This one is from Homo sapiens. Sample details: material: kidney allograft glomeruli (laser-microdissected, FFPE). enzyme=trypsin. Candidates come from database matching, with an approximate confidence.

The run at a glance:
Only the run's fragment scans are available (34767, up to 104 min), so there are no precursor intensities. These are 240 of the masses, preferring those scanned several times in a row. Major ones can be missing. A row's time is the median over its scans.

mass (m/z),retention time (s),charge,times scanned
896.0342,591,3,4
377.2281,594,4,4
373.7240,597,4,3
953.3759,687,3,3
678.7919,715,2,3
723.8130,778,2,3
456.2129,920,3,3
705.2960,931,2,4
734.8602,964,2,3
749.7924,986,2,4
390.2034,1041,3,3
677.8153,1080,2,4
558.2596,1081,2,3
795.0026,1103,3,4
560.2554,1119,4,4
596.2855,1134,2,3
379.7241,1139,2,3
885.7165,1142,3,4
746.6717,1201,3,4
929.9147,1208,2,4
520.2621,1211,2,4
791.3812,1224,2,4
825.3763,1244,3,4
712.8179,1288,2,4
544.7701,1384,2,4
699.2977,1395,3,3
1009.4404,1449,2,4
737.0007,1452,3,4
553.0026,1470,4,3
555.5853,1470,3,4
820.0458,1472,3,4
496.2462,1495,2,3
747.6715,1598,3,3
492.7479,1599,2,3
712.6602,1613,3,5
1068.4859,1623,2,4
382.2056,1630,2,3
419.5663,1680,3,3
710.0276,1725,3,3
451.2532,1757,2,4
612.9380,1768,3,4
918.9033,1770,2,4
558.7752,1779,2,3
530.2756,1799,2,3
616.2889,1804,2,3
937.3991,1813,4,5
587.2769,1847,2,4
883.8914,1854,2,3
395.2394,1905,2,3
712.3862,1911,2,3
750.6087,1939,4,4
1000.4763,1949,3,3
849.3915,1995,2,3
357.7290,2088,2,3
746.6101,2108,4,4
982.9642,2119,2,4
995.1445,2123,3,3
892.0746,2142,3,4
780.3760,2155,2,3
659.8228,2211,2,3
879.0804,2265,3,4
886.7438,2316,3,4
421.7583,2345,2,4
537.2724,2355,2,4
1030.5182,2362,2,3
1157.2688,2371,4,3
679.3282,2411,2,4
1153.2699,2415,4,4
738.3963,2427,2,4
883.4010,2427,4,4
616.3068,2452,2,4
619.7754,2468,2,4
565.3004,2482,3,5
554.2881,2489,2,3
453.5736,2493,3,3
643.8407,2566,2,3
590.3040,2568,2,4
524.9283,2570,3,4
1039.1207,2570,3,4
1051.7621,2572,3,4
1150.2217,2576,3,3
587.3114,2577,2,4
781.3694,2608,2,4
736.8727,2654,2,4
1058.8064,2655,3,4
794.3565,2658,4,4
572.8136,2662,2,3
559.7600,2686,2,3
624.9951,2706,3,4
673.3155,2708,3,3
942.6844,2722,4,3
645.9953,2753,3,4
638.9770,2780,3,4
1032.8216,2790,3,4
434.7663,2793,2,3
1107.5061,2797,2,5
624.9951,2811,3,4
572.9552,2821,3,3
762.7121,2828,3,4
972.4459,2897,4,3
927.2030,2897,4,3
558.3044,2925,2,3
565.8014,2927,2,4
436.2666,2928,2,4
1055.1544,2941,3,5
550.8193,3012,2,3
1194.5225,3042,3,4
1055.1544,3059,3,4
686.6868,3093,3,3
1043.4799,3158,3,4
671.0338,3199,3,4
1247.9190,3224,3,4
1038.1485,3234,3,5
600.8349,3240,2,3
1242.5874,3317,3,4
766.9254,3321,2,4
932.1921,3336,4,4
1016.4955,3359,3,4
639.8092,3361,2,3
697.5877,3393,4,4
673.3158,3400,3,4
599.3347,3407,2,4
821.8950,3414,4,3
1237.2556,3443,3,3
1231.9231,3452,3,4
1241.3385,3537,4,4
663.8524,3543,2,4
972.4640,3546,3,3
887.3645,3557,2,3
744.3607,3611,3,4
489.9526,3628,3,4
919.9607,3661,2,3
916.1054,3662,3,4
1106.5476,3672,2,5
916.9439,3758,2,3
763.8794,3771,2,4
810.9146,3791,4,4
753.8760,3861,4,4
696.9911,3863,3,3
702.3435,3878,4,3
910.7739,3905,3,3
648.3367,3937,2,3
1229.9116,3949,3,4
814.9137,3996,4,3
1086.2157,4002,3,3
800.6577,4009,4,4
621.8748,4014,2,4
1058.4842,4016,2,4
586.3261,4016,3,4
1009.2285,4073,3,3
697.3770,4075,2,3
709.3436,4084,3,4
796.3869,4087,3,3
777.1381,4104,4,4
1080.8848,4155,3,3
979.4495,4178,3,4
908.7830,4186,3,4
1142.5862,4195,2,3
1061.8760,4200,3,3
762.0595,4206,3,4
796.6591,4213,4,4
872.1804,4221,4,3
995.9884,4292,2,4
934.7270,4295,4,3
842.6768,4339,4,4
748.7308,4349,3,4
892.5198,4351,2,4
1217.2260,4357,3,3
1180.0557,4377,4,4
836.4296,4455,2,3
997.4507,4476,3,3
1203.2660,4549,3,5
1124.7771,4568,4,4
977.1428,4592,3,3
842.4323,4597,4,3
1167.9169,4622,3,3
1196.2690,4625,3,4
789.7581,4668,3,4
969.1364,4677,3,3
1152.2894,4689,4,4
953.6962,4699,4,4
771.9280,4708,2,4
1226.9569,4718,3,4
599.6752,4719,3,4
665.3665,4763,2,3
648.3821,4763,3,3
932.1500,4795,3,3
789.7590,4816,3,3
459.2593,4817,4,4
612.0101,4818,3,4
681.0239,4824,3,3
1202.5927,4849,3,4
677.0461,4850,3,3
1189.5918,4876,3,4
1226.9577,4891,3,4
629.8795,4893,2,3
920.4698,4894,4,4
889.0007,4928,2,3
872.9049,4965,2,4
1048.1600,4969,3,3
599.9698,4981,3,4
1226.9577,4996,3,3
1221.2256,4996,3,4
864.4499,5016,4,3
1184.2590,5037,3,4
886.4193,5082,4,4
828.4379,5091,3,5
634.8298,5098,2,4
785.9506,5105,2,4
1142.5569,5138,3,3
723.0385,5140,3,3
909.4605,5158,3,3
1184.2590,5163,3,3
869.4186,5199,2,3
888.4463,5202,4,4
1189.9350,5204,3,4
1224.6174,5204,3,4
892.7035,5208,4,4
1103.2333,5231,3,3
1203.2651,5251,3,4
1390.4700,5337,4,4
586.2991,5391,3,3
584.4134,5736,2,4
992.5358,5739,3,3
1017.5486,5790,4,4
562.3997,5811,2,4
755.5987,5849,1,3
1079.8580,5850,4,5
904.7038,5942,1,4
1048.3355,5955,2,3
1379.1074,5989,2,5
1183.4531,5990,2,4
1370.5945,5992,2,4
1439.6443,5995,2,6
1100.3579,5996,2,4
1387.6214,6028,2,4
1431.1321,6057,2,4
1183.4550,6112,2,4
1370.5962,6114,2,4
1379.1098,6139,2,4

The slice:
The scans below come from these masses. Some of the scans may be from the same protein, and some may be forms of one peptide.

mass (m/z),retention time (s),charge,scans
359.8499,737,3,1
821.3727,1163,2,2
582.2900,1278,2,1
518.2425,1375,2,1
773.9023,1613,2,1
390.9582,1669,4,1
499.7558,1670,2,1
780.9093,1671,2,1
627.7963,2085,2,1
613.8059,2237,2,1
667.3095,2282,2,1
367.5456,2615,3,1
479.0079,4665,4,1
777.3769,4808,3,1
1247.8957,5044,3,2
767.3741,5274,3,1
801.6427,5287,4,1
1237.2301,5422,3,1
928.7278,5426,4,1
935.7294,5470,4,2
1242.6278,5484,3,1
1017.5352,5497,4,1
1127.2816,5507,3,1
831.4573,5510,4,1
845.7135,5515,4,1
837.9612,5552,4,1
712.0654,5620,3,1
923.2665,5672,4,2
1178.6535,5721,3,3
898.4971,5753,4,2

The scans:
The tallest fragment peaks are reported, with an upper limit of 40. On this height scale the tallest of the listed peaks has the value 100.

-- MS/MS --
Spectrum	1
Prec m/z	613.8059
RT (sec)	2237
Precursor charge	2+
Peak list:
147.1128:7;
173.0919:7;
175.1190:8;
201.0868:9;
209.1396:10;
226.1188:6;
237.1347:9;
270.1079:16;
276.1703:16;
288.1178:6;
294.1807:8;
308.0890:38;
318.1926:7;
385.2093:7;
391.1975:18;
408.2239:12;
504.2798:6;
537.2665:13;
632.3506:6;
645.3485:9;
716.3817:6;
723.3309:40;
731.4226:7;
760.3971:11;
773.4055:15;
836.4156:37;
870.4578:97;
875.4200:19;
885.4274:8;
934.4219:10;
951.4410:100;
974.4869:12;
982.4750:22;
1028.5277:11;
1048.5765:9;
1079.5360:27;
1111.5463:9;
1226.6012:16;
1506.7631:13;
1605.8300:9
Peak assignments:
147.1128 → y1 +K
294.1807 → y2 +F
408.2239 → y3 +N
537.2665 → y4 +E
723.3309 → y6 +GE
836.4156 → y7 +L
951.4410 → y8 +D
1079.5360 → y9 +K
276.1703 → b2 +FK
391.1975 → b3 +D
504.2798 → b4 +L
934.4219 → y8-NH3
1226.6012 → precursor
Best match: FKDLGEENFK, near certain, 99%
From: Albumin (ALB, P02768)

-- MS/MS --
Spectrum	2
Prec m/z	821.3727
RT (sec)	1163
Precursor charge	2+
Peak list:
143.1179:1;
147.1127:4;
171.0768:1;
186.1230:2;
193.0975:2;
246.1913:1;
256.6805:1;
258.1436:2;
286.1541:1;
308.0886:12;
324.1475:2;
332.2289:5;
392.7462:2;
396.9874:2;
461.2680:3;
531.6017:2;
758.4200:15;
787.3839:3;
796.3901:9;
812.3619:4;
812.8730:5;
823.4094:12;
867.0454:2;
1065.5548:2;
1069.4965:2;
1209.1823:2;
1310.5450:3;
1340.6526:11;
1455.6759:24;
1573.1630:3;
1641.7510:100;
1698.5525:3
Peak assignments:
147.1127 → y1 +K
332.2289 → y3 +GK
461.2680 → y4 +E
1069.4965 → y9
1340.6526 → y11 +K(me)E
1455.6759 → y12 +D
812.3619 → precursor-H2O++
1641.7510 → precursor
Best match: ADDK(me)ETC(cam)FAEEGKK, long shot, 30%; ADDKE(me)TC(cam)FAEEGKK, long shot, 5%
From: Albumin (ALB, P02768), if the peptide is right

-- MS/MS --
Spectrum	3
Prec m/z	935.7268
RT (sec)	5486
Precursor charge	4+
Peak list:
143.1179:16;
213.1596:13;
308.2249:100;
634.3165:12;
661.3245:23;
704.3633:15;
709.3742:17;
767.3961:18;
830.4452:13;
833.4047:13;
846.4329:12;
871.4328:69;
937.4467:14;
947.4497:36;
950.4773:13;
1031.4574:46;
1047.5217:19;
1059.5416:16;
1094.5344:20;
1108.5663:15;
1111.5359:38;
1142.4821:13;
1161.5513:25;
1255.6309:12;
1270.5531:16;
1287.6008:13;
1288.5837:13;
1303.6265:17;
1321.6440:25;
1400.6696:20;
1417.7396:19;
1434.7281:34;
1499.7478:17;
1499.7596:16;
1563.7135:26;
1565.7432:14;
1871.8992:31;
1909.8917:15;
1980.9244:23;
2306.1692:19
Peak assignments:
871.4328 → y7
1031.4574 → y8 +C(cam)
1287.6008 → y10 +QQ
1400.6696 → y11 +L
1563.7135 → y12 +Y
1909.8917 → y15 +FAQ
1980.9244 → y16 +A
1047.5217 → y17++ +I
2306.1692 → y19 +VL
1321.6440 → b11
661.3245 → b11++
1434.7281 → b12 +L
767.3961 → b13++ +V
1142.4821 → y9-NH3
1270.5531 → y10-NH3
1303.6265 → b11-H2O
213.1596 → internal LV
143.1179 → imm. K(ac)
Best match: FK(ac)DLGEENFKALVLIAFAQYLQQC(cam)PFEDHVK, long shot, 20%; FKDLGEENFK(ac)ALVLIAFAQYLQQC(cam)PFEDHVK, long shot, 15%
From: Albumin (ALB, P02768), if the peptide is right

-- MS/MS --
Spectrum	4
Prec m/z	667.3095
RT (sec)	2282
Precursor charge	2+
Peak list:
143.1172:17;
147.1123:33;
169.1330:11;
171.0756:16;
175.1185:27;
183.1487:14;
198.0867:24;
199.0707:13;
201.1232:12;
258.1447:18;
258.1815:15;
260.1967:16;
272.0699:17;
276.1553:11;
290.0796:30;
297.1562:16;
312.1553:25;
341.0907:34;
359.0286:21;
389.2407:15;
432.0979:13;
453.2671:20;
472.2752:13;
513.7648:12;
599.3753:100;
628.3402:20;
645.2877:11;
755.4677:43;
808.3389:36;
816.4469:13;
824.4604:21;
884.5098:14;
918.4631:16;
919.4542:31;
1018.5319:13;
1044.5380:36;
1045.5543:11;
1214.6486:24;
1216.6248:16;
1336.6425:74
Peak assignments:
147.1123 → y1 +K
276.1553 → y2 +E
389.2407 → y3 +L
599.3753 → y5 +PL
755.4677 → y6 +K(fo)
884.5098 → y7 +E
1044.5380 → y8 +C(cam)
290.0796 → b2 +EC(cam)
258.1447 → y2-H2O
513.7648 → y8-H2O++
272.0699 → b2-H2O
432.0979 → b3-H2O
453.2671 → internal PLLE
Best match: EC(cam)C(cam)EK(fo)PLLEK, very likely, 90%
From: Albumin (ALB, P02768)

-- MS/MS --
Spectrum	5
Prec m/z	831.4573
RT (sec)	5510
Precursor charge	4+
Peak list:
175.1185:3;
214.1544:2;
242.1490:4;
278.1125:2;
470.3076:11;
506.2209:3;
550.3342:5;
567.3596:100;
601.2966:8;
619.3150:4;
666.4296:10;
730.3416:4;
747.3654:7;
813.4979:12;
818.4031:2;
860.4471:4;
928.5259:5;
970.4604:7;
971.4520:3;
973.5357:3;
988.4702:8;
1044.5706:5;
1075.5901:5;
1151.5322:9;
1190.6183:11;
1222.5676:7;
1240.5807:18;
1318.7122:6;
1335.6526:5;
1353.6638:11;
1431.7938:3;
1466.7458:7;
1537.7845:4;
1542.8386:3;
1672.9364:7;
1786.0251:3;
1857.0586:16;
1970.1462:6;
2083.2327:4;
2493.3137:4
Peak assignments:
175.1185 → y1 +R
470.3076 → y4 +PVV
567.3596 → y5 +P
666.4296 → y6 +V
813.4979 → y7 +F
928.5259 → y8 +D
1075.5901 → y9 +F
1190.6183 → y10 +D
1318.7122 → y11 +K
1431.7938 → y12 +L
1672.9364 → y14 +LQ
1786.0251 → y15 +L
1857.0586 → y16 +A
1970.1462 → y17 +L
2083.2327 → y18 +L
973.5357 → y26+++
242.1490 → b2 +QL
747.3654 → b6
818.4031 → b7 +A
1240.5807 → b11
1353.6638 → b12 +L
1466.7458 → b13 +L
1537.7845 → b14 +A
550.3342 → y5-NH3
1542.8386 → y13-NH3
601.2966 → b5-NH3
730.3416 → b6-NH3
988.4702 → b9-H2O
1151.5322 → b10-H2O
1222.5676 → b11-H2O
1335.6526 → b12-H2O
214.1544 → a2
278.1125 → internal YN
506.2209 → internal YNVE
Best match: QLYNVEATSYALLALLQLKDFDFVPPVVR, near certain, 99%
From: Complement C3 (C3, P01024)

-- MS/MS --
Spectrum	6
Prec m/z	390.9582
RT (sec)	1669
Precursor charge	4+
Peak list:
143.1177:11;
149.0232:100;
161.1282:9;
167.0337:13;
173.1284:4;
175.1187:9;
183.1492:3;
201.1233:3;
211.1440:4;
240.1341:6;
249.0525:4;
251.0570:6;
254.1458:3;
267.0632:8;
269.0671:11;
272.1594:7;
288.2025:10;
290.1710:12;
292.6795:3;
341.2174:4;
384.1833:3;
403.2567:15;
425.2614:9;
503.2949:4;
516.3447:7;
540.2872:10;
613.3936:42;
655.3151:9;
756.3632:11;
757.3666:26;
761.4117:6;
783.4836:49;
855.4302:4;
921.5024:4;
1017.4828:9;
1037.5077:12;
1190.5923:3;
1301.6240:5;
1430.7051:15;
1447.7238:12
Peak assignments:
161.1282 → y1 +K(me)
290.1710 → y2 +E
403.2567 → y3 +L
516.3447 → y4 +L
613.3936 → y5 +P
1190.5923 → y9
1447.7238 → y11 +KE
143.1177 → y1-H2O
272.1594 → y2-H2O
1301.6240 → y10-H2O
1430.7051 → y11-NH3
Best match: LKEC(cam)C(cam)EKPLLEK(me), very likely, 85%
From: Albumin (ALB, P02768)

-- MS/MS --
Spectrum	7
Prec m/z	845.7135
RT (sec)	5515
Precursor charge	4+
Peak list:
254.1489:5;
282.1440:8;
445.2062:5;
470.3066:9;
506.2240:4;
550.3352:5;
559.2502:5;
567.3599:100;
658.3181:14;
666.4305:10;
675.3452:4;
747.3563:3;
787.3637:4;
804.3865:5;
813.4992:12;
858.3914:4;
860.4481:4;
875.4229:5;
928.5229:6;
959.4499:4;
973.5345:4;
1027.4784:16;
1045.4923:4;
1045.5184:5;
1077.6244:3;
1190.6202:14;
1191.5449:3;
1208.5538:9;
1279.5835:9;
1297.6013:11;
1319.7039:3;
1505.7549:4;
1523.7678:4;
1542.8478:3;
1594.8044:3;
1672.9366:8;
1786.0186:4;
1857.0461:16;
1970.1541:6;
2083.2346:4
Peak assignments: none
Best match: unidentified

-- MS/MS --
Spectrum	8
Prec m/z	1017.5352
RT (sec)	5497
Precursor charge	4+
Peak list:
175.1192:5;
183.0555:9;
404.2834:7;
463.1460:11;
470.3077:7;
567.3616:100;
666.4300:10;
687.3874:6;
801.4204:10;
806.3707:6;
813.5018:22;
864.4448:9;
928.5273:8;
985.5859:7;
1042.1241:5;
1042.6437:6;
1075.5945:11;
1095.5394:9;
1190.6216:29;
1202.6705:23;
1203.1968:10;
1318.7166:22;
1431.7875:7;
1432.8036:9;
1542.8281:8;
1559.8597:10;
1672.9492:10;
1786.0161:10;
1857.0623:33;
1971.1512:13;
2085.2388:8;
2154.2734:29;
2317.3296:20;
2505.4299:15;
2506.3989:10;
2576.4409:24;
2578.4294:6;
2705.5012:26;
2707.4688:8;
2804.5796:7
Compared with scan 5, this peptide measures about 744.31 Da heavier. Shared peaks include that scan's y8, y9, y10, y11, y12, y14, y15 and y16.
Peak assignments:
175.1192 → y1 +R
470.3077 → y4 +PVV
567.3616 → y5 +P
666.4300 → y6 +V
813.5018 → y7 +F
928.5273 → y8 +D
1075.5945 → y9 +F
1190.6216 → y10 +D
1318.7166 → y11 +K
1431.7875 → y12 +L
1559.8597 → y13 +Q
1672.9492 → y14 +L
1786.0161 → y15 +L
1857.0623 → y16 +A
985.5859 → y17++ +L
1042.1241 → y18++ +L
2154.2734 → y19 +A
2317.3296 → y20 +Y
1202.6705 → y21++ +S
2505.4299 → y22 +T
2576.4409 → y23 +A
2705.5012 → y24 +E
2804.5796 → y25 +V
463.1460 → b3 +W(diox)ED
1542.8281 → y13-NH3
687.3874 → internal PGKQLY
Best match: W(diox)EDPGKQLYNVEATSYALLALLQLKDFDFVPPVVR, very likely, 85%
From: Complement C3 (C3, P01024)

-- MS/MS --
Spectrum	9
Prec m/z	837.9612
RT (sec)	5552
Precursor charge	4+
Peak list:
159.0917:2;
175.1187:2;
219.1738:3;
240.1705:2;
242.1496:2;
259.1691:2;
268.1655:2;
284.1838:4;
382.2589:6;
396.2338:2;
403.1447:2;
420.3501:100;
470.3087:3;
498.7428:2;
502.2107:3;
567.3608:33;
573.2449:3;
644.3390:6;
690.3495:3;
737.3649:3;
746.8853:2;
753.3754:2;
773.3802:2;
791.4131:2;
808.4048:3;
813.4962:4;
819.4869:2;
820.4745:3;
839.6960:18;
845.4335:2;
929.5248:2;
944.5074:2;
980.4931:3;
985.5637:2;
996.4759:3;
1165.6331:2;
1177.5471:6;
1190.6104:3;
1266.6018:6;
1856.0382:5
Peak assignments:
175.1187 → y1 +R
470.3087 → y4 +PVV
567.3608 → y5 +P
284.1838 → y5++
813.4962 → y7 +FV
1190.6104 → y10 +DFD
268.1655 → b2 +(+26)-QL
644.3390 → b5 +YNV
773.3802 → b6 +E
1266.6018 → b11
1177.5471 → b10-H2O
240.1705 → a2
Best match: (+26)-QLYNVEATSYALLALLQLKDFDFVPPVVR, long shot, 35%
From: Complement C3 (C3, P01024), if the peptide is right

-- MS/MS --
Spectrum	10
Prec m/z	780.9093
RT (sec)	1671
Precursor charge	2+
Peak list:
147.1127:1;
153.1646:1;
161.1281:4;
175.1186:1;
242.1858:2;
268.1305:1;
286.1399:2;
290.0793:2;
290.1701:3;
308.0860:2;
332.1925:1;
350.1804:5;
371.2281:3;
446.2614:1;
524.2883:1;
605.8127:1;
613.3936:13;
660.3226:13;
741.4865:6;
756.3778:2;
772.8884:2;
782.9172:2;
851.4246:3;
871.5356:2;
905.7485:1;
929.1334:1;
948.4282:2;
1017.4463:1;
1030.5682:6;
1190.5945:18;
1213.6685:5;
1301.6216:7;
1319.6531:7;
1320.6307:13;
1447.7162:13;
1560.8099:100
The same neutral mass as scan 6, in a different charge state and at about the same time. A modification may sit on another residue here, which would move the fragments between the two sites. The peaks in common include that scan's y2, y5, y9 and y11.
Peak assignments:
147.1127 → y1 +K
290.1701 → y2 +E(me)
613.3936 → y5 +PLL
741.4865 → y6 +K
1030.5682 → y8 +C(cam)E
1190.5945 → y9 +C(cam)
1319.6531 → y10 +E
660.3226 → y10++
1447.7162 → y11 +K
242.1858 → b2 +LK
371.2281 → b3 +E
948.4282 → b7
1301.6216 → y10-H2O
1560.8099 → precursor
Best match: LKEC(cam)C(cam)EKPLLE(me)K, toss-up, 60%; LKEC(cam)C(cam)EKPLLEK(me), long shot, 25%
From: Albumin (ALB, P02768)

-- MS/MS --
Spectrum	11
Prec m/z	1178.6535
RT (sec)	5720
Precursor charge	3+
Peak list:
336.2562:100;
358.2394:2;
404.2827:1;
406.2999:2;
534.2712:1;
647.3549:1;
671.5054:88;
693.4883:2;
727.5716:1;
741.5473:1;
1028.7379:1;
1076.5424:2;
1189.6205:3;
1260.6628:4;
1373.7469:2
Peak assignments:
534.2712 → y5
647.3549 → y6 +L
1076.5424 → y10
1260.6628 → y12 +AI
1373.7469 → y13 +I
1189.6205 → b11
Best match: APSTWLTAYVVKVFSLAVNLIAIDSQVLC(cam)GAVK, toss-up, 60%
From: Complement C3 (C3, P01024), if the peptide is right

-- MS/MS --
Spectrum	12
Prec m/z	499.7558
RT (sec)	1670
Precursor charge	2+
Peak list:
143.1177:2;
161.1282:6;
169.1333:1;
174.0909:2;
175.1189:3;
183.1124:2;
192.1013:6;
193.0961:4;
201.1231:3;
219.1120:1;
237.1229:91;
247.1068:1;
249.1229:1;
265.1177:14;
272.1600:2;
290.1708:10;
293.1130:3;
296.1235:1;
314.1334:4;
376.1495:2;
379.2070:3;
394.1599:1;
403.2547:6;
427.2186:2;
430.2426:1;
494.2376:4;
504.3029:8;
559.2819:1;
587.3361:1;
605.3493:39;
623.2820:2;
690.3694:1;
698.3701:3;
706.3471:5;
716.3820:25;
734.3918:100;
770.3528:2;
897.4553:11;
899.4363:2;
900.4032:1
Peak assignments:
161.1282 → y1 +K(me)
290.1708 → y2 +E
403.2547 → y3 +L
504.3029 → y4 +T
605.3493 → y5 +T
734.3918 → y6 +E
897.4553 → y7 +Y
265.1177 → b2 +TY
394.1599 → b3 +E
143.1177 → y1-H2O
272.1600 → y2-H2O
587.3361 → y5-H2O
716.3820 → y6-H2O
247.1068 → b2-H2O
376.1495 → b3-H2O
237.1229 → a2
293.1130 → internal YE
Best match: TYETTLEK(me), very likely, 85%
From: Albumin (ALB, P02768)

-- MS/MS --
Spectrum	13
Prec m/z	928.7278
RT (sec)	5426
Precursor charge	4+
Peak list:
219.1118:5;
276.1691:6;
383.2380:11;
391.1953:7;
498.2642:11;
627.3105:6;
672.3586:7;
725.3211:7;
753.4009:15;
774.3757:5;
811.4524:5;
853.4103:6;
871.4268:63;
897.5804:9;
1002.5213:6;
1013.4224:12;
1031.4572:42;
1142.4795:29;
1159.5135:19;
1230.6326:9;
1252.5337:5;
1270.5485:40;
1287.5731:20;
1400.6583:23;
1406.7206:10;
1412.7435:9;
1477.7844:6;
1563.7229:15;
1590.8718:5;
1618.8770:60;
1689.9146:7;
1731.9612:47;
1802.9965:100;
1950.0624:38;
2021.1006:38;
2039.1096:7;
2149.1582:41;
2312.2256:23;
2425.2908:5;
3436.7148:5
Relative to scan 1, the neutral mass is about 2485.28 Da heavier. Shared peaks include that scan's b2 and b3. Moved by the same mass: that scan's y8 to 3436.7148 (y29 here).
Peak assignments:
383.2380 → y3 +HVK
498.2642 → y4 +D
627.3105 → y5 +E
774.3757 → y6 +F
871.4268 → y7 +P
1031.4572 → y8 +C(cam)
1159.5135 → y9 +Q
1287.5731 → y10 +Q
1400.6583 → y11 +L
1563.7229 → y12 +Y
3436.7148 → y29
276.1691 → b2 +FK
391.1953 → b3 +D
1406.7206 → b12
753.4009 → b13++ +V
1618.8770 → b14 +L
1731.9612 → b15 +I
1802.9965 → b16 +A
1950.0624 → b17 +F
2021.1006 → b18 +A
2149.1582 → b19 +Q
2312.2256 → b20 +Y
2425.2908 → b21 +L
853.4103 → y7-H2O
1142.4795 → y9-NH3
1270.5485 → y10-NH3
1590.8718 → a14
219.1118 → internal AF
725.3211 → internal PFEDHV
Best match: FKDLGEENFK(me)ALVLIAFAQYLQQC(cam)PFEDHVK, toss-up, 55%; FKDLGE(me)ENFKALVLIAFAQYLQQC(cam)PFEDHVK, long shot, 10%; FKDLGEE(me)NFKALVLIAFAQYLQQC(cam)PFEDHVK, long shot, 10%
From: Albumin (ALB, P02768), if the peptide is right

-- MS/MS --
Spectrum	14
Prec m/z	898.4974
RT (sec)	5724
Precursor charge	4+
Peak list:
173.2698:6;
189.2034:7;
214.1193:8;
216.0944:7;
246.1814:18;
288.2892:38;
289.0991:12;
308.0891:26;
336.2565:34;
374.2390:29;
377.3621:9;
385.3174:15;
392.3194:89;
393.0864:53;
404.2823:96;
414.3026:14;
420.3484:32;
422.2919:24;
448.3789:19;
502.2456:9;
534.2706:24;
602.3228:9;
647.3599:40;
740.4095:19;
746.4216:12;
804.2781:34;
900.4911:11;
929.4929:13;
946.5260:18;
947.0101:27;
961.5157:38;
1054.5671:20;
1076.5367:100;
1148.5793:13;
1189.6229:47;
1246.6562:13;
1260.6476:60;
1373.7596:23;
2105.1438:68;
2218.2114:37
Peak assignments: none
Best match: no peptide assigned

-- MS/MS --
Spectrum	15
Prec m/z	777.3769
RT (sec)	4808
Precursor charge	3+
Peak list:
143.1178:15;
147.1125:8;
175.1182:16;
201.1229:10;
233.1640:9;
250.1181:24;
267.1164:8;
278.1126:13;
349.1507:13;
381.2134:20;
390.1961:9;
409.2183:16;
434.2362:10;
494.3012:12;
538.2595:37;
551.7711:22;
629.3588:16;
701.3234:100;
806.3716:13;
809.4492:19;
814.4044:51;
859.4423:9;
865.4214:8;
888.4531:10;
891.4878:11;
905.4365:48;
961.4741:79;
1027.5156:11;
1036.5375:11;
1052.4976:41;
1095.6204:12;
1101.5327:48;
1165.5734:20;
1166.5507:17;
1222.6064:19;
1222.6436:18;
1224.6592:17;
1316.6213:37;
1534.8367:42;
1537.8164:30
Peak assignments:
175.1182 → y1 +R
409.2183 → y3 +YA
538.2595 → y4 +E
701.3234 → y5 +Y
814.4044 → y6 +L
961.4741 → y7 +F
278.1126 → b2 +NY
349.1507 → b3 +A
806.3716 → b7
905.4365 → b8 +V
1052.4976 → b9 +F
1222.6064 → b11 +LG
1101.5327 → y9-CH4SO
250.1181 → a2
Best match: NYAEAK(me)DVFLGM(ox)FLYEYAR, likely, 65%; NYAE(me)AKDVFLGM(ox)FLYEYAR, long shot, 15%; NYAEAKD(me)VFLGM(ox)FLYEYAR, long shot, 10%
From: Albumin (ALB, P02768)

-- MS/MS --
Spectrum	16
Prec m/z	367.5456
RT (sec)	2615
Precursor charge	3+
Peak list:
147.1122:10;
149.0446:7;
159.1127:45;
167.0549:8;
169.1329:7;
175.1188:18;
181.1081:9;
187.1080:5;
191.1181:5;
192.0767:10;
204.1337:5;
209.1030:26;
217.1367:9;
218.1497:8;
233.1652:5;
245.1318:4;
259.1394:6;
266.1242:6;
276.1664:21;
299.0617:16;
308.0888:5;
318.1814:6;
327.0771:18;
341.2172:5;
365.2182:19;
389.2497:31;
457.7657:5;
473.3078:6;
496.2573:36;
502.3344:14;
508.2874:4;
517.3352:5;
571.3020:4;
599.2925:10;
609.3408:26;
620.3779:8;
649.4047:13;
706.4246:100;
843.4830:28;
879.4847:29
Peak assignments:
175.1188 → y1 +R
276.1664 → y2 +T
389.2497 → y3 +I
502.3344 → y4 +L
649.4047 → y5 +F
706.4246 → y6 +G
843.4830 → y7 +H
457.7657 → y8++ +A
187.1080 → b2 +SV
599.2925 → b6
259.1394 → y2-NH3
159.1127 → a2
571.3020 → a6
181.1081 → internal AH-CO
209.1030 → internal AH
266.1242 → internal AHG
318.1814 → internal GFL
Best match: SVAHGFLITR, near certain, 99%
From: Collagen alpha-5(IV) chain (COL4A5, P29400)

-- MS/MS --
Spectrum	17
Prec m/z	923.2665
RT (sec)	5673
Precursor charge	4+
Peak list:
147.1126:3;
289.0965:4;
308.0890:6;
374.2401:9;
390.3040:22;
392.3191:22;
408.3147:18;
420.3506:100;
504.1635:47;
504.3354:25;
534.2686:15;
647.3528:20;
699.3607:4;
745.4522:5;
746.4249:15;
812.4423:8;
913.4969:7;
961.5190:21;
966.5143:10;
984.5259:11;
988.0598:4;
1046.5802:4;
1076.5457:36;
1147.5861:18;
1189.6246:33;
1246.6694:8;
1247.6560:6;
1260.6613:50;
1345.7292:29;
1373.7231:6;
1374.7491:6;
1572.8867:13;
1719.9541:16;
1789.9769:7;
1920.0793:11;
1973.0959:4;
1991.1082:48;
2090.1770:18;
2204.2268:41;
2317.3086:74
Peak assignments:
147.1126 → y1 +K
374.2401 → y4 +GAV
534.2686 → y5 +C(cam)
647.3528 → y6 +L
746.4249 → y7 +V
961.5190 → y9 +SQ
1076.5457 → y10 +D
1189.6246 → y11 +I
1260.6613 → y12 +A
699.3607 → b6
812.4423 → b7 +L
913.4969 → b8 +T
984.5259 → b9 +A
1147.5861 → b10 +Y
1246.6694 → b11 +V
1345.7292 → b12 +V
1572.8867 → b14 +KV
1719.9541 → b15 +F
1920.0793 → b17 +SL
1991.1082 → b18 +A
2090.1770 → b19 +V
2204.2268 → b20 +N
2317.3086 → b21 +L
966.5143 → b9-H2O
1789.9769 → b16-NH3
1973.0959 → b18-H2O
289.0965 → internal C(cam)GA
Best match: RAPSTWLTAYVVKVFSLAVNLIAIDSQVLC(cam)GAVK, near certain, 99%
From: Complement C3 (C3, P01024)

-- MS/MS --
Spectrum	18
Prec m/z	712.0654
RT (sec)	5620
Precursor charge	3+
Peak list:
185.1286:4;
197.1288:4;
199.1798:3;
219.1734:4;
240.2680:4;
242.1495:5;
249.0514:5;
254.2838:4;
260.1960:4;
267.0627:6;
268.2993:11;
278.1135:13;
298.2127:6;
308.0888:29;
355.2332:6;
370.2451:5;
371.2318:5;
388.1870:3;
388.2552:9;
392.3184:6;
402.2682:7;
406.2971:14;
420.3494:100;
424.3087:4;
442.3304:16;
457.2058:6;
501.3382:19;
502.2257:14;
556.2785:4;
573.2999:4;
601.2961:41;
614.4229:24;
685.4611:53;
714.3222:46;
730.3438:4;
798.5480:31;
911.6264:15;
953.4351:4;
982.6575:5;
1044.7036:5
Peak assignments:
260.1960 → y2 +LK
388.2552 → y3 +Q
501.3382 → y4 +L
614.4229 → y5 +L
685.4611 → y6 +A
798.5480 → y7 +L
911.6264 → y8 +L
982.6575 → y9 +A
388.1870 → b3 +(pyro)-QLY
502.2257 → b4 +N
601.2961 → b5 +V
730.3438 → b6 +E
370.2451 → y3-H2O
371.2318 → y3-NH3
197.1288 → a2
573.2999 → a5
185.1286 → internal AL
242.1495 → internal LQ
278.1135 → internal YN
298.2127 → internal ALL
355.2332 → internal LLQ
Best match: (pyro)-QLYNVEATSYALLALLQLK, near certain, 99%
From: Complement C3 (C3, P01024)

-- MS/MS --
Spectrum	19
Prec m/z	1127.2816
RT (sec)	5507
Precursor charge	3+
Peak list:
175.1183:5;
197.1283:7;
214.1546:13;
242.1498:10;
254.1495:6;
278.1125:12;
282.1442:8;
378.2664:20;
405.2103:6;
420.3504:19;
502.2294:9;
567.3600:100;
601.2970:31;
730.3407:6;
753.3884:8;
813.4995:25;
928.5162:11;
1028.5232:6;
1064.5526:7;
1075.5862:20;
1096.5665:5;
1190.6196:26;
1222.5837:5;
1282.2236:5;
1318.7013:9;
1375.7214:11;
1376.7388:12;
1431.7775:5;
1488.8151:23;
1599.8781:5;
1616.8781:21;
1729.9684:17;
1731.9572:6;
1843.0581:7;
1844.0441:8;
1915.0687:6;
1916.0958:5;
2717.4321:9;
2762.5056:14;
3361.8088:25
Against scan 5, this peptide measures about 57.02 Da heavier. Recurring here: that scan's b2, y1, y5, y7, y8, y9 and y10. Moved by the same mass: that scan's y11 to 1375.7214, y12 to 1488.8151, y14 to 1729.9684, y15 to 1843.0581.
Peak assignments:
175.1183 → y1 +R
567.3600 → y5
813.4995 → y7 +FV
928.5162 → y8 +D
1075.5862 → y9 +F
1190.6196 → y10 +D
1375.7214 → y11 +K(cam)
1488.8151 → y12 +L
1616.8781 → y13 +Q
1729.9684 → y14 +L
1843.0581 → y15 +L
2762.5056 → y24
242.1498 → b2 +QL
405.2103 → b3 +Y
1599.8781 → y13-NH3
502.2294 → b4-NH3
601.2970 → b5-NH3
730.3407 → b6-NH3
1222.5837 → b11-H2O
214.1546 → a2
197.1283 → internal VP
278.1125 → internal YN
Best match: QLYNVEATSYALLALLQLK(cam)DFDFVPPVVR, likely, 70%
From: Complement C3 (C3, P01024), if the peptide is right

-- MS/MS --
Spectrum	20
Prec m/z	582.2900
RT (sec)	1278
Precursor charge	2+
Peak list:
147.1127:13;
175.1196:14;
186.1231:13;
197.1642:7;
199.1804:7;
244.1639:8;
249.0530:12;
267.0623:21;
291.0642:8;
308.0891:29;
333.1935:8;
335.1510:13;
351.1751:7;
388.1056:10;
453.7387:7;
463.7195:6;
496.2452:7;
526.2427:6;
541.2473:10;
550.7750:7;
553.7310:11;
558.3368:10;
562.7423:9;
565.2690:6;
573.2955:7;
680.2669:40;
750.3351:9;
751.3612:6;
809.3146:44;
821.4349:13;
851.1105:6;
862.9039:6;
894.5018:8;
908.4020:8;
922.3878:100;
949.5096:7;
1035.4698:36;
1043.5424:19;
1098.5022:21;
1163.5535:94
Peak assignments:
175.1196 → y1 +R
335.1510 → y2 +C(cam)
680.2669 → y5 +SEE
809.3146 → y6 +E
922.3878 → y7 +L
1035.4698 → y8 +L
573.2955 → precursor-H2O++
Best match: KLLESEEC(cam)R, near certain, 99%
From: Keratin, type II cytoskeletal 71 (KRT71, Q3SY84) (or a close relative), a common contaminant

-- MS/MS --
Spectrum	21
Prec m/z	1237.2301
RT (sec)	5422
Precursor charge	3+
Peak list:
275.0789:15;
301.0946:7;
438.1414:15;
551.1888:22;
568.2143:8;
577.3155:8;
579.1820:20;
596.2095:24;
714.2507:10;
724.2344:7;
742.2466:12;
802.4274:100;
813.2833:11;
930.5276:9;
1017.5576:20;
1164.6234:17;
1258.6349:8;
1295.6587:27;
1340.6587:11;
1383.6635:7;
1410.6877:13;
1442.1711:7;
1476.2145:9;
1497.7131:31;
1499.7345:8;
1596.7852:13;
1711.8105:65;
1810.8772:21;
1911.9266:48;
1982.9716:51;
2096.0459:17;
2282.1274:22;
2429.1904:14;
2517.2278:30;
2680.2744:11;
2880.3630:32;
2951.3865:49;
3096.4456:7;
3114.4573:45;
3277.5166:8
Peak assignments:
577.3155 → y5
802.4274 → y7 +PQ
930.5276 → y8 +K
1017.5576 → y9 +S
1164.6234 → y10 +F
1295.6587 → y11 +M
1410.6877 → y12 +D
1497.7131 → y13 +S
1596.7852 → y14 +V
1711.8105 → y15 +D
1810.8772 → y16 +V
1911.9266 → y17 +T
1982.9716 → y18 +A
2096.0459 → y19 +L
2282.1274 → y20 +W
2429.1904 → y21 +F
1383.6635 → y24++ +SYS
2880.3630 → y25 +N
2951.3865 → y26 +A
1476.2145 → y26++
3114.4573 → y27 +Y
3277.5166 → y28 +Y
596.2095 → b5
3096.4456 → y27-H2O
301.0946 → b3-H2O
579.1820 → b5-NH3
742.2466 → b6-NH3
813.2833 → b7-NH3
568.2143 → a5
275.0789 → internal C(cam)N
438.1414 → internal C(cam)NY
Best match: GTC(cam)NYYANSYSFWLATVDVSDMFSKPQSETLK, near certain, 99%
From: Collagen alpha-5(IV) chain (COL4A5, P29400)

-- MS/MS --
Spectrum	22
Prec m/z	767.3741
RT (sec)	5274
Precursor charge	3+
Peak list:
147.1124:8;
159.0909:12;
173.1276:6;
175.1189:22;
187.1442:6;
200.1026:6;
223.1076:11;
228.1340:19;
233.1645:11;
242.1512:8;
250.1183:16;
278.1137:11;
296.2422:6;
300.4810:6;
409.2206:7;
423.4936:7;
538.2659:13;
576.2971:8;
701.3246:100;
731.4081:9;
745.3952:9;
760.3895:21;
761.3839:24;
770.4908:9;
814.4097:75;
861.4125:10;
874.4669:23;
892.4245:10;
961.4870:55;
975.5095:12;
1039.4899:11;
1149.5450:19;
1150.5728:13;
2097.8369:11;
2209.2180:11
Peak assignments:
175.1189 → y1 +R
409.2206 → y3 +YA
538.2659 → y4 +E
701.3246 → y5 +Y
814.4097 → y6 +L
961.4870 → y7 +F
1149.5450 → y9 +GM
278.1137 → b2 +NY
576.2971 → b10++
250.1183 → a2
761.3839 → precursor-H2O+++
Best match: NYAEAKDVFLGMFLYEYAR, very likely, 90%
From: Albumin (ALB, P02768)

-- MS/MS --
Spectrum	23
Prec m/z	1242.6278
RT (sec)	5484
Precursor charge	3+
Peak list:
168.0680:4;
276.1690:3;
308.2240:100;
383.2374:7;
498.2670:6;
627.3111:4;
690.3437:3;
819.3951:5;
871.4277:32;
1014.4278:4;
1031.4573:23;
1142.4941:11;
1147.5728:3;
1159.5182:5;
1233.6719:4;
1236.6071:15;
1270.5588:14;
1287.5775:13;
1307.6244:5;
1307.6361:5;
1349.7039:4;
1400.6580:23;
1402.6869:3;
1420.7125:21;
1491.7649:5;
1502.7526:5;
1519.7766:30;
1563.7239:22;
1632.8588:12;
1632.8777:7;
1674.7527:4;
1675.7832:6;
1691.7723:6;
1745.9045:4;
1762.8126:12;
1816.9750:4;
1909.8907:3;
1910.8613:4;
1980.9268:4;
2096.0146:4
Peak assignments:
383.2374 → y3 +HVK
498.2670 → y4 +D
627.3111 → y5 +E
871.4277 → y7 +PF
1031.4573 → y8 +C(cam)
1159.5182 → y9 +Q
1287.5775 → y10 +Q
1400.6580 → y11 +L
1563.7239 → y12 +Y
1691.7723 → y13 +Q
1762.8126 → y14 +A
1909.8907 → y15 +F
1980.9268 → y16 +A
276.1690 → b2 +FK
690.3437 → b6
819.3951 → b7 +E
1307.6244 → b11
1420.7125 → b12 +L
1519.7766 → b13 +V
1632.8588 → b14 +L
1816.9750 → b16 +IA
1014.4278 → y8-NH3
1142.4941 → y9-NH3
1270.5588 → y10-NH3
1674.7527 → y13-NH3
1402.6869 → b12-H2O
1502.7526 → b13-NH3
Best match: FKDLGEENFK(fo)ALVLIAFAQYLQQC(cam)PFEDHVK, very likely, 90%
From: Albumin (ALB, P02768)

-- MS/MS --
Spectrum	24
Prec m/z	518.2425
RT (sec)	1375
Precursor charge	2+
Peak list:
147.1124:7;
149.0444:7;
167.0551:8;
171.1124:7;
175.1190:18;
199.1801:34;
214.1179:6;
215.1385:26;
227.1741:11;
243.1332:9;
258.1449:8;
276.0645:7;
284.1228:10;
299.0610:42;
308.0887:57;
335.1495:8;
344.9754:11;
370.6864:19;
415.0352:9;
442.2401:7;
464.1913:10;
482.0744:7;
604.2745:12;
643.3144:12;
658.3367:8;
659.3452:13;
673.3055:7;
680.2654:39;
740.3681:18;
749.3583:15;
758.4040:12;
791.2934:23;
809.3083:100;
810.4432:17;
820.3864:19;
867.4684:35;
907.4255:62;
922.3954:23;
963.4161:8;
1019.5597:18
Relative to scan 20, the neutral mass is about 128.10 Da lighter. Shared peaks include scan 20's y1, y2, y5, y6 and y7.
Peak assignments:
175.1190 → y1 +R
335.1495 → y2 +C(cam)
464.1913 → y3 +E
680.2654 → y5 +SE
809.3083 → y6 +E
922.3954 → y7 +L
227.1741 → b2 +LL
791.2934 → y6-H2O
199.1801 → a2
Best match: LLESEEC(cam)R, near certain, 99%
From: Keratin, type II cytoskeletal 71 (KRT71, Q3SY84) (or a close relative), a common contaminant

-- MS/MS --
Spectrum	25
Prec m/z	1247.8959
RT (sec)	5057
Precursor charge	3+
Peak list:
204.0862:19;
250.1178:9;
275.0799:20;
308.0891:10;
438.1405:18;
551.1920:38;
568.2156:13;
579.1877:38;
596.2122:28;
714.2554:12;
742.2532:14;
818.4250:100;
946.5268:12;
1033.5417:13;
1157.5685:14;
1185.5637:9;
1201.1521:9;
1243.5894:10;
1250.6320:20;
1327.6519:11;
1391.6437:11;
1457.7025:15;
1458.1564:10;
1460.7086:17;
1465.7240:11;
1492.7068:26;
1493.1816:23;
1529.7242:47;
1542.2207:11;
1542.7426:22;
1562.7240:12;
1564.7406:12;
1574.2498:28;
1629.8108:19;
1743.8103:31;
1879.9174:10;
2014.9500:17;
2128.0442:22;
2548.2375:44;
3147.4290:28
Peak assignments:
818.4250 → y7
946.5268 → y8 +K
1033.5417 → y9 +S
1327.6519 → y11 +M(ox)F
1529.7242 → y13 +SD
1743.8103 → y15 +DV
2014.9500 → y18 +ATV
2128.0442 → y19 +L
1157.5685 → y20++ +W
2548.2375 → y22 +SF
596.2122 → b5
1465.7240 → y13-CH4SO
1879.9174 → y17-CH4SO
1564.7406 → y27-H2O++
579.1877 → b5-NH3
742.2532 → b6-NH3
568.2156 → a5
275.0799 → internal C(cam)N
438.1405 → internal C(cam)NY
Best match: GTC(cam)NYYANSYSFWLATVDVSDM(ox)FSKP(ox)QSETLK, long shot, 35%
From: Collagen alpha-5(IV) chain (COL4A5, P29400), if the peptide is right

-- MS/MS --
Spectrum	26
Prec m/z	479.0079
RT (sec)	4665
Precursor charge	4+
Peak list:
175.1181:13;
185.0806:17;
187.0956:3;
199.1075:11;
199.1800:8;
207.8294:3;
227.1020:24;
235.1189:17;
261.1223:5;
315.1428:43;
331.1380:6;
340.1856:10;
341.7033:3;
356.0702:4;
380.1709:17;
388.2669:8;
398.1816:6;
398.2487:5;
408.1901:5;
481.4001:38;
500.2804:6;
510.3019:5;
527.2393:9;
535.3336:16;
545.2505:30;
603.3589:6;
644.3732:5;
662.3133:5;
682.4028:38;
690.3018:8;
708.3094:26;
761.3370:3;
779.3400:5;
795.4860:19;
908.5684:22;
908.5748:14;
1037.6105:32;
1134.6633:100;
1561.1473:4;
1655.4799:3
Peak assignments:
175.1181 → y1 +R
388.2669 → y3 +AK(me)
535.3336 → y4 +F
682.4028 → y5 +F
341.7033 → y5++
795.4860 → y6 +L
398.2487 → y6++
908.5748 → y7 +L
1037.6105 → y8 +E
1134.6633 → y9 +P
603.3589 → y10++ +A
235.1189 → b2 +HP
398.1816 → b3 +Y
545.2505 → b4 +F
708.3094 → b5 +Y
779.3400 → b6 +A
510.3019 → y8-H2O++
380.1709 → b3-H2O
527.2393 → b4-H2O
690.3018 → b5-H2O
761.3370 → b6-H2O
199.1075 → internal PE-CO
227.1020 → internal PE
261.1223 → internal PY
340.1856 → internal PEL
408.1901 → internal PYF
Best match: HPYFYAPELLFFAK(me)R, very likely, 90%
From: Albumin (ALB, P02768)

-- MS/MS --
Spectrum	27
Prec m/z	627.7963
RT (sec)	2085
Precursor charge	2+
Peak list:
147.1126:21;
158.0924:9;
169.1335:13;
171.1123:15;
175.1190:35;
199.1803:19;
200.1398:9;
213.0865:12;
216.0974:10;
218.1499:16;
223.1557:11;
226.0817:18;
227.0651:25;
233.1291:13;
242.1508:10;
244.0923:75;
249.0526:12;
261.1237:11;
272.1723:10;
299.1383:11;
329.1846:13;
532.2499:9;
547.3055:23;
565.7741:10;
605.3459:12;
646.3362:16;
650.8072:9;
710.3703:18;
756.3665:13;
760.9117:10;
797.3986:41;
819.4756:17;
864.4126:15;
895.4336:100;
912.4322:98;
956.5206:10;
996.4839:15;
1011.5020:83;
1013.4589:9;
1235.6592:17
Peak assignments:
147.1126 → y1 +K
218.1499 → y2 +A
547.3055 → y5 +SLE
710.3703 → y6 +Y
797.3986 → y7 +S
912.4322 → y8 +D
1011.5020 → y9 +V
244.0923 → b2 +DQ
200.1398 → y2-H2O
329.1846 → y3-H2O
226.0817 → b2-H2O
227.0651 → b2-NH3
216.0974 → a2
Best match: DQVDSYSLEAK, near certain, 99%
From: Echinoderm microtubule-associated protein-like 1 (EML1, O00423)

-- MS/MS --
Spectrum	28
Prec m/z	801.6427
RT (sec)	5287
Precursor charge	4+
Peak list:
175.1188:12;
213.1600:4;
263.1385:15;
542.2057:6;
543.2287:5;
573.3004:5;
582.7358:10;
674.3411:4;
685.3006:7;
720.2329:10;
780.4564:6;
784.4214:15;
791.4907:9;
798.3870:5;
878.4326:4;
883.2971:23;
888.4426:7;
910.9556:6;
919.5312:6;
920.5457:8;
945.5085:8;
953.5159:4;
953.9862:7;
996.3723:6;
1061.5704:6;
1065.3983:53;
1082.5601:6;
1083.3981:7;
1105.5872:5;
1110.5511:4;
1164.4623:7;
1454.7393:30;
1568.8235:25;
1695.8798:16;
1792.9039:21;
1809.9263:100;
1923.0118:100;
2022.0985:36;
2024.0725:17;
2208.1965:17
Peak assignments:
175.1188 → y1 +R
573.3004 → y5
674.3411 → y6 +T
945.5085 → y8 +EK(me)
1082.5601 → y9 +H
1454.7393 → y12 +C(cam)VL
784.4214 → y13++ +L
1695.8798 → y14 +Q
1809.9263 → y15 +N
1923.0118 → y16 +L
2022.0985 → y17 +V
2208.1965 → y19 +SV
720.2329 → b6
883.2971 → b7 +Y
996.3723 → b8 +L
1083.3981 → b9 +S
1792.9039 → y15-NH3
1065.3983 → b9-H2O
1164.4623 → b10-H2O
213.1600 → internal VL
Best match: M(ox)PC(cam)AEDYLSVVLNQLC(cam)VLHEK(me)TPVSDR, likely, 70%; M(ox)PC(cam)AEDYLSVVLNQLC(cam)VLHE(me)KTPVSDR, long shot, 15%
From: Albumin (ALB, P02768)

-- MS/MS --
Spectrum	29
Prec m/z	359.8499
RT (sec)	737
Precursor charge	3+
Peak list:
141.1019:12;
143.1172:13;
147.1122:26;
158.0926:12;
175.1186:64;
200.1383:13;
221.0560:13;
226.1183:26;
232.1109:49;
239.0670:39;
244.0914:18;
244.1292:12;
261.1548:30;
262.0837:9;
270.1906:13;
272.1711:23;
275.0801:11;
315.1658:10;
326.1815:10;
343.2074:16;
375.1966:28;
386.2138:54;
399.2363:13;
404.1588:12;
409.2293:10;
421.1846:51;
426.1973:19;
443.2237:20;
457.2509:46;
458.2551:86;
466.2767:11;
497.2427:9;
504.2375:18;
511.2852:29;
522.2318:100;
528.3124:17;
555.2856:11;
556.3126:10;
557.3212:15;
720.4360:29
Peak assignments:
147.1122 → y1 +K
261.1548 → y2 +N
421.1846 → y3 +C(cam)
522.2318 → y4 +T
200.1383 → b2 +AK
315.1658 → b3 +D
443.2237 → b4 +Q
556.3126 → b5 +L
244.1292 → y2-NH3
404.1588 → y3-NH3
426.1973 → b4-NH3
528.3124 → a5
Best match: AKDQLTC(cam)NK, near certain, 99%
From: Complement C3 (C3, P01024)

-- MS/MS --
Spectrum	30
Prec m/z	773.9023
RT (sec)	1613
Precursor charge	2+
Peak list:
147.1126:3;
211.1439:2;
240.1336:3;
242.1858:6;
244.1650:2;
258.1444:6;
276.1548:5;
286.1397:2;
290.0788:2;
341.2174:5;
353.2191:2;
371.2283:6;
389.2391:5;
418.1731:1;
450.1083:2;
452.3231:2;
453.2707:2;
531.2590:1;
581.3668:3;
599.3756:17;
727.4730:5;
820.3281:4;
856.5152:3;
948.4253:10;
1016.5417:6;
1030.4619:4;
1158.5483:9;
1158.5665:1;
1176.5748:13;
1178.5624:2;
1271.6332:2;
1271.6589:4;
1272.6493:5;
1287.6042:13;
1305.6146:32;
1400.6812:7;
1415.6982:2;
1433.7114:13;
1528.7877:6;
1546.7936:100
Against scan 6, the neutral mass is about 14.01 Da lighter. Moved by the same mass: scan 6's y1 to 147.1126, y2 to 276.1548, y3 to 389.2391, y5 to 599.3756, y9 to 1176.5748.
Peak assignments:
147.1126 → y1 +K
276.1548 → y2 +E
389.2391 → y3 +L
599.3756 → y5 +PL
727.4730 → y6 +K
856.5152 → y7 +E
1016.5417 → y8 +C(cam)
1176.5748 → y9 +C(cam)
1305.6146 → y10 +E
1433.7114 → y11 +K
242.1858 → b2 +LK
371.2283 → b3 +E
531.2590 → b4 +C(cam)
820.3281 → b6 +C(cam)E
948.4253 → b7 +K
1158.5665 → b9 +PL
1400.6812 → b11 +LE
258.1444 → y2-H2O
581.3668 → y5-H2O
1287.6042 → y10-H2O
1415.6982 → y11-H2O
353.2191 → b3-H2O
1546.7936 → precursor
211.1439 → internal PL
290.0788 → internal EC(cam)
418.1731 → internal KEC(cam)
450.1083 → internal EC(cam)C(cam)
452.3231 → internal KPLL
453.2707 → internal PLLE
Best match: LKEC(cam)C(cam)EKPLLEK, near certain, 99%
From: Albumin (ALB, P02768)

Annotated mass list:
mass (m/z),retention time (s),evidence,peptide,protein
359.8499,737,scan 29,AKDQLTC(cam)NK,C3
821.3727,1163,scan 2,ADDK(me)ETC(cam)FAEEGKK (only a guess),"ALB, if the peptide is right"
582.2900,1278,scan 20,KLLESEEC(cam)R,"KRT71 (or a close relative), a contaminant"
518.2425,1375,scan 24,LLESEEC(cam)R,"KRT71 (or a close relative), a contaminant"
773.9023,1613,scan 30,LKEC(cam)C(cam)EKPLLEK,ALB
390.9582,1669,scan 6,LKEC(cam)C(cam)EKPLLEK(me),ALB
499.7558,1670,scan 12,TYETTLEK(me),ALB
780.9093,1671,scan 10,LKEC(cam)C(cam)EKPLLE(me)K (site uncertain),ALB
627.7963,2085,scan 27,DQVDSYSLEAK,EML1
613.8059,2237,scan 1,FKDLGEENFK,ALB
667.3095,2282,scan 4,EC(cam)C(cam)EK(fo)PLLEK,ALB
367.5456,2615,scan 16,SVAHGFLITR,COL4A5
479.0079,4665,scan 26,HPYFYAPELLFFAK(me)R,ALB
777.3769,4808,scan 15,NYAEAK(me)DVFLGM(ox)FLYEYAR (site uncertain),ALB
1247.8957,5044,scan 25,GTC(cam)NYYANSYSFWLATVDVSDM(ox)FSKP(ox)QSETLK (only a guess),"COL4A5, if the peptide is right"
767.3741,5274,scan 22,NYAEAKDVFLGMFLYEYAR,ALB
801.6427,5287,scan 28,M(ox)PC(cam)AEDYLSVVLNQLC(cam)VLHEK(me)TPVSDR (site uncertain),ALB
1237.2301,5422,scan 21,GTC(cam)NYYANSYSFWLATVDVSDMFSKPQSETLK,COL4A5
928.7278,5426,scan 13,FKDLGEENFK(me)ALVLIAFAQYLQQC(cam)PFEDHVK (uncertain),"ALB, if the peptide is right"
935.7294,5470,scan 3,FK(ac)DLGEENFKALVLIAFAQYLQQC(cam)PFEDHVK (only a guess),"ALB, if the peptide is right"
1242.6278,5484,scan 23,FKDLGEENFK(fo)ALVLIAFAQYLQQC(cam)PFEDHVK,ALB
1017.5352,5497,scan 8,W(diox)EDPGKQLYNVEATSYALLALLQLKDFDFVPPVVR,C3
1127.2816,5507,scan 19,QLYNVEATSYALLALLQLK(cam)DFDFVPPVVR (uncertain),"C3, if the peptide is right"
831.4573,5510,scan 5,QLYNVEATSYALLALLQLKDFDFVPPVVR,C3
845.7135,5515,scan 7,unknown,-
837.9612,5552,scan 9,(+26)-QLYNVEATSYALLALLQLKDFDFVPPVVR (only a guess),"C3, if the peptide is right"
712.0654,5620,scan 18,(pyro)-QLYNVEATSYALLALLQLK,C3
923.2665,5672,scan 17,RAPSTWLTAYVVKVFSLAVNLIAIDSQVLC(cam)GAVK,C3
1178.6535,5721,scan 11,APSTWLTAYVVKVFSLAVNLIAIDSQVLC(cam)GAVK (uncertain),"C3, if the peptide is right"
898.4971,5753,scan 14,unknown,-

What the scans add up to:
- Scans 1, 4, 6, 10, 12, 15, 22, 23, 26, 28 and 30: 8 peptides of Albumin (ALB, P02768). These scans cover residues 35-65, 170-184, 299-310, 342-360, 376-383 and 470-496 of its 609 residues. Scans 2, 3 and 13 may belong here too.
- Scans 5, 8, 17, 18 and 29: 5 peptides of Complement C3 (C3, P01024). These scans cover residues 1072-1105, 1220-1254 and 1352-1360 of its 1663 residues. Scans 9, 11 and 19 may belong here too.
- Scans 16 and 21: 2 peptides of Collagen alpha-5(IV) chain (COL4A5, P29400). These scans cover residues 1457-1466 and 1636-1667 of its 1685 residues. Scan 25 may belong here too.
- Scans 20 and 24: 2 peptides of Keratin, type II cytoskeletal 71 (KRT71, Q3SY84), a common contaminant. These scans cover residues 434-442 of its 523 residues. Each could also come from a close relative.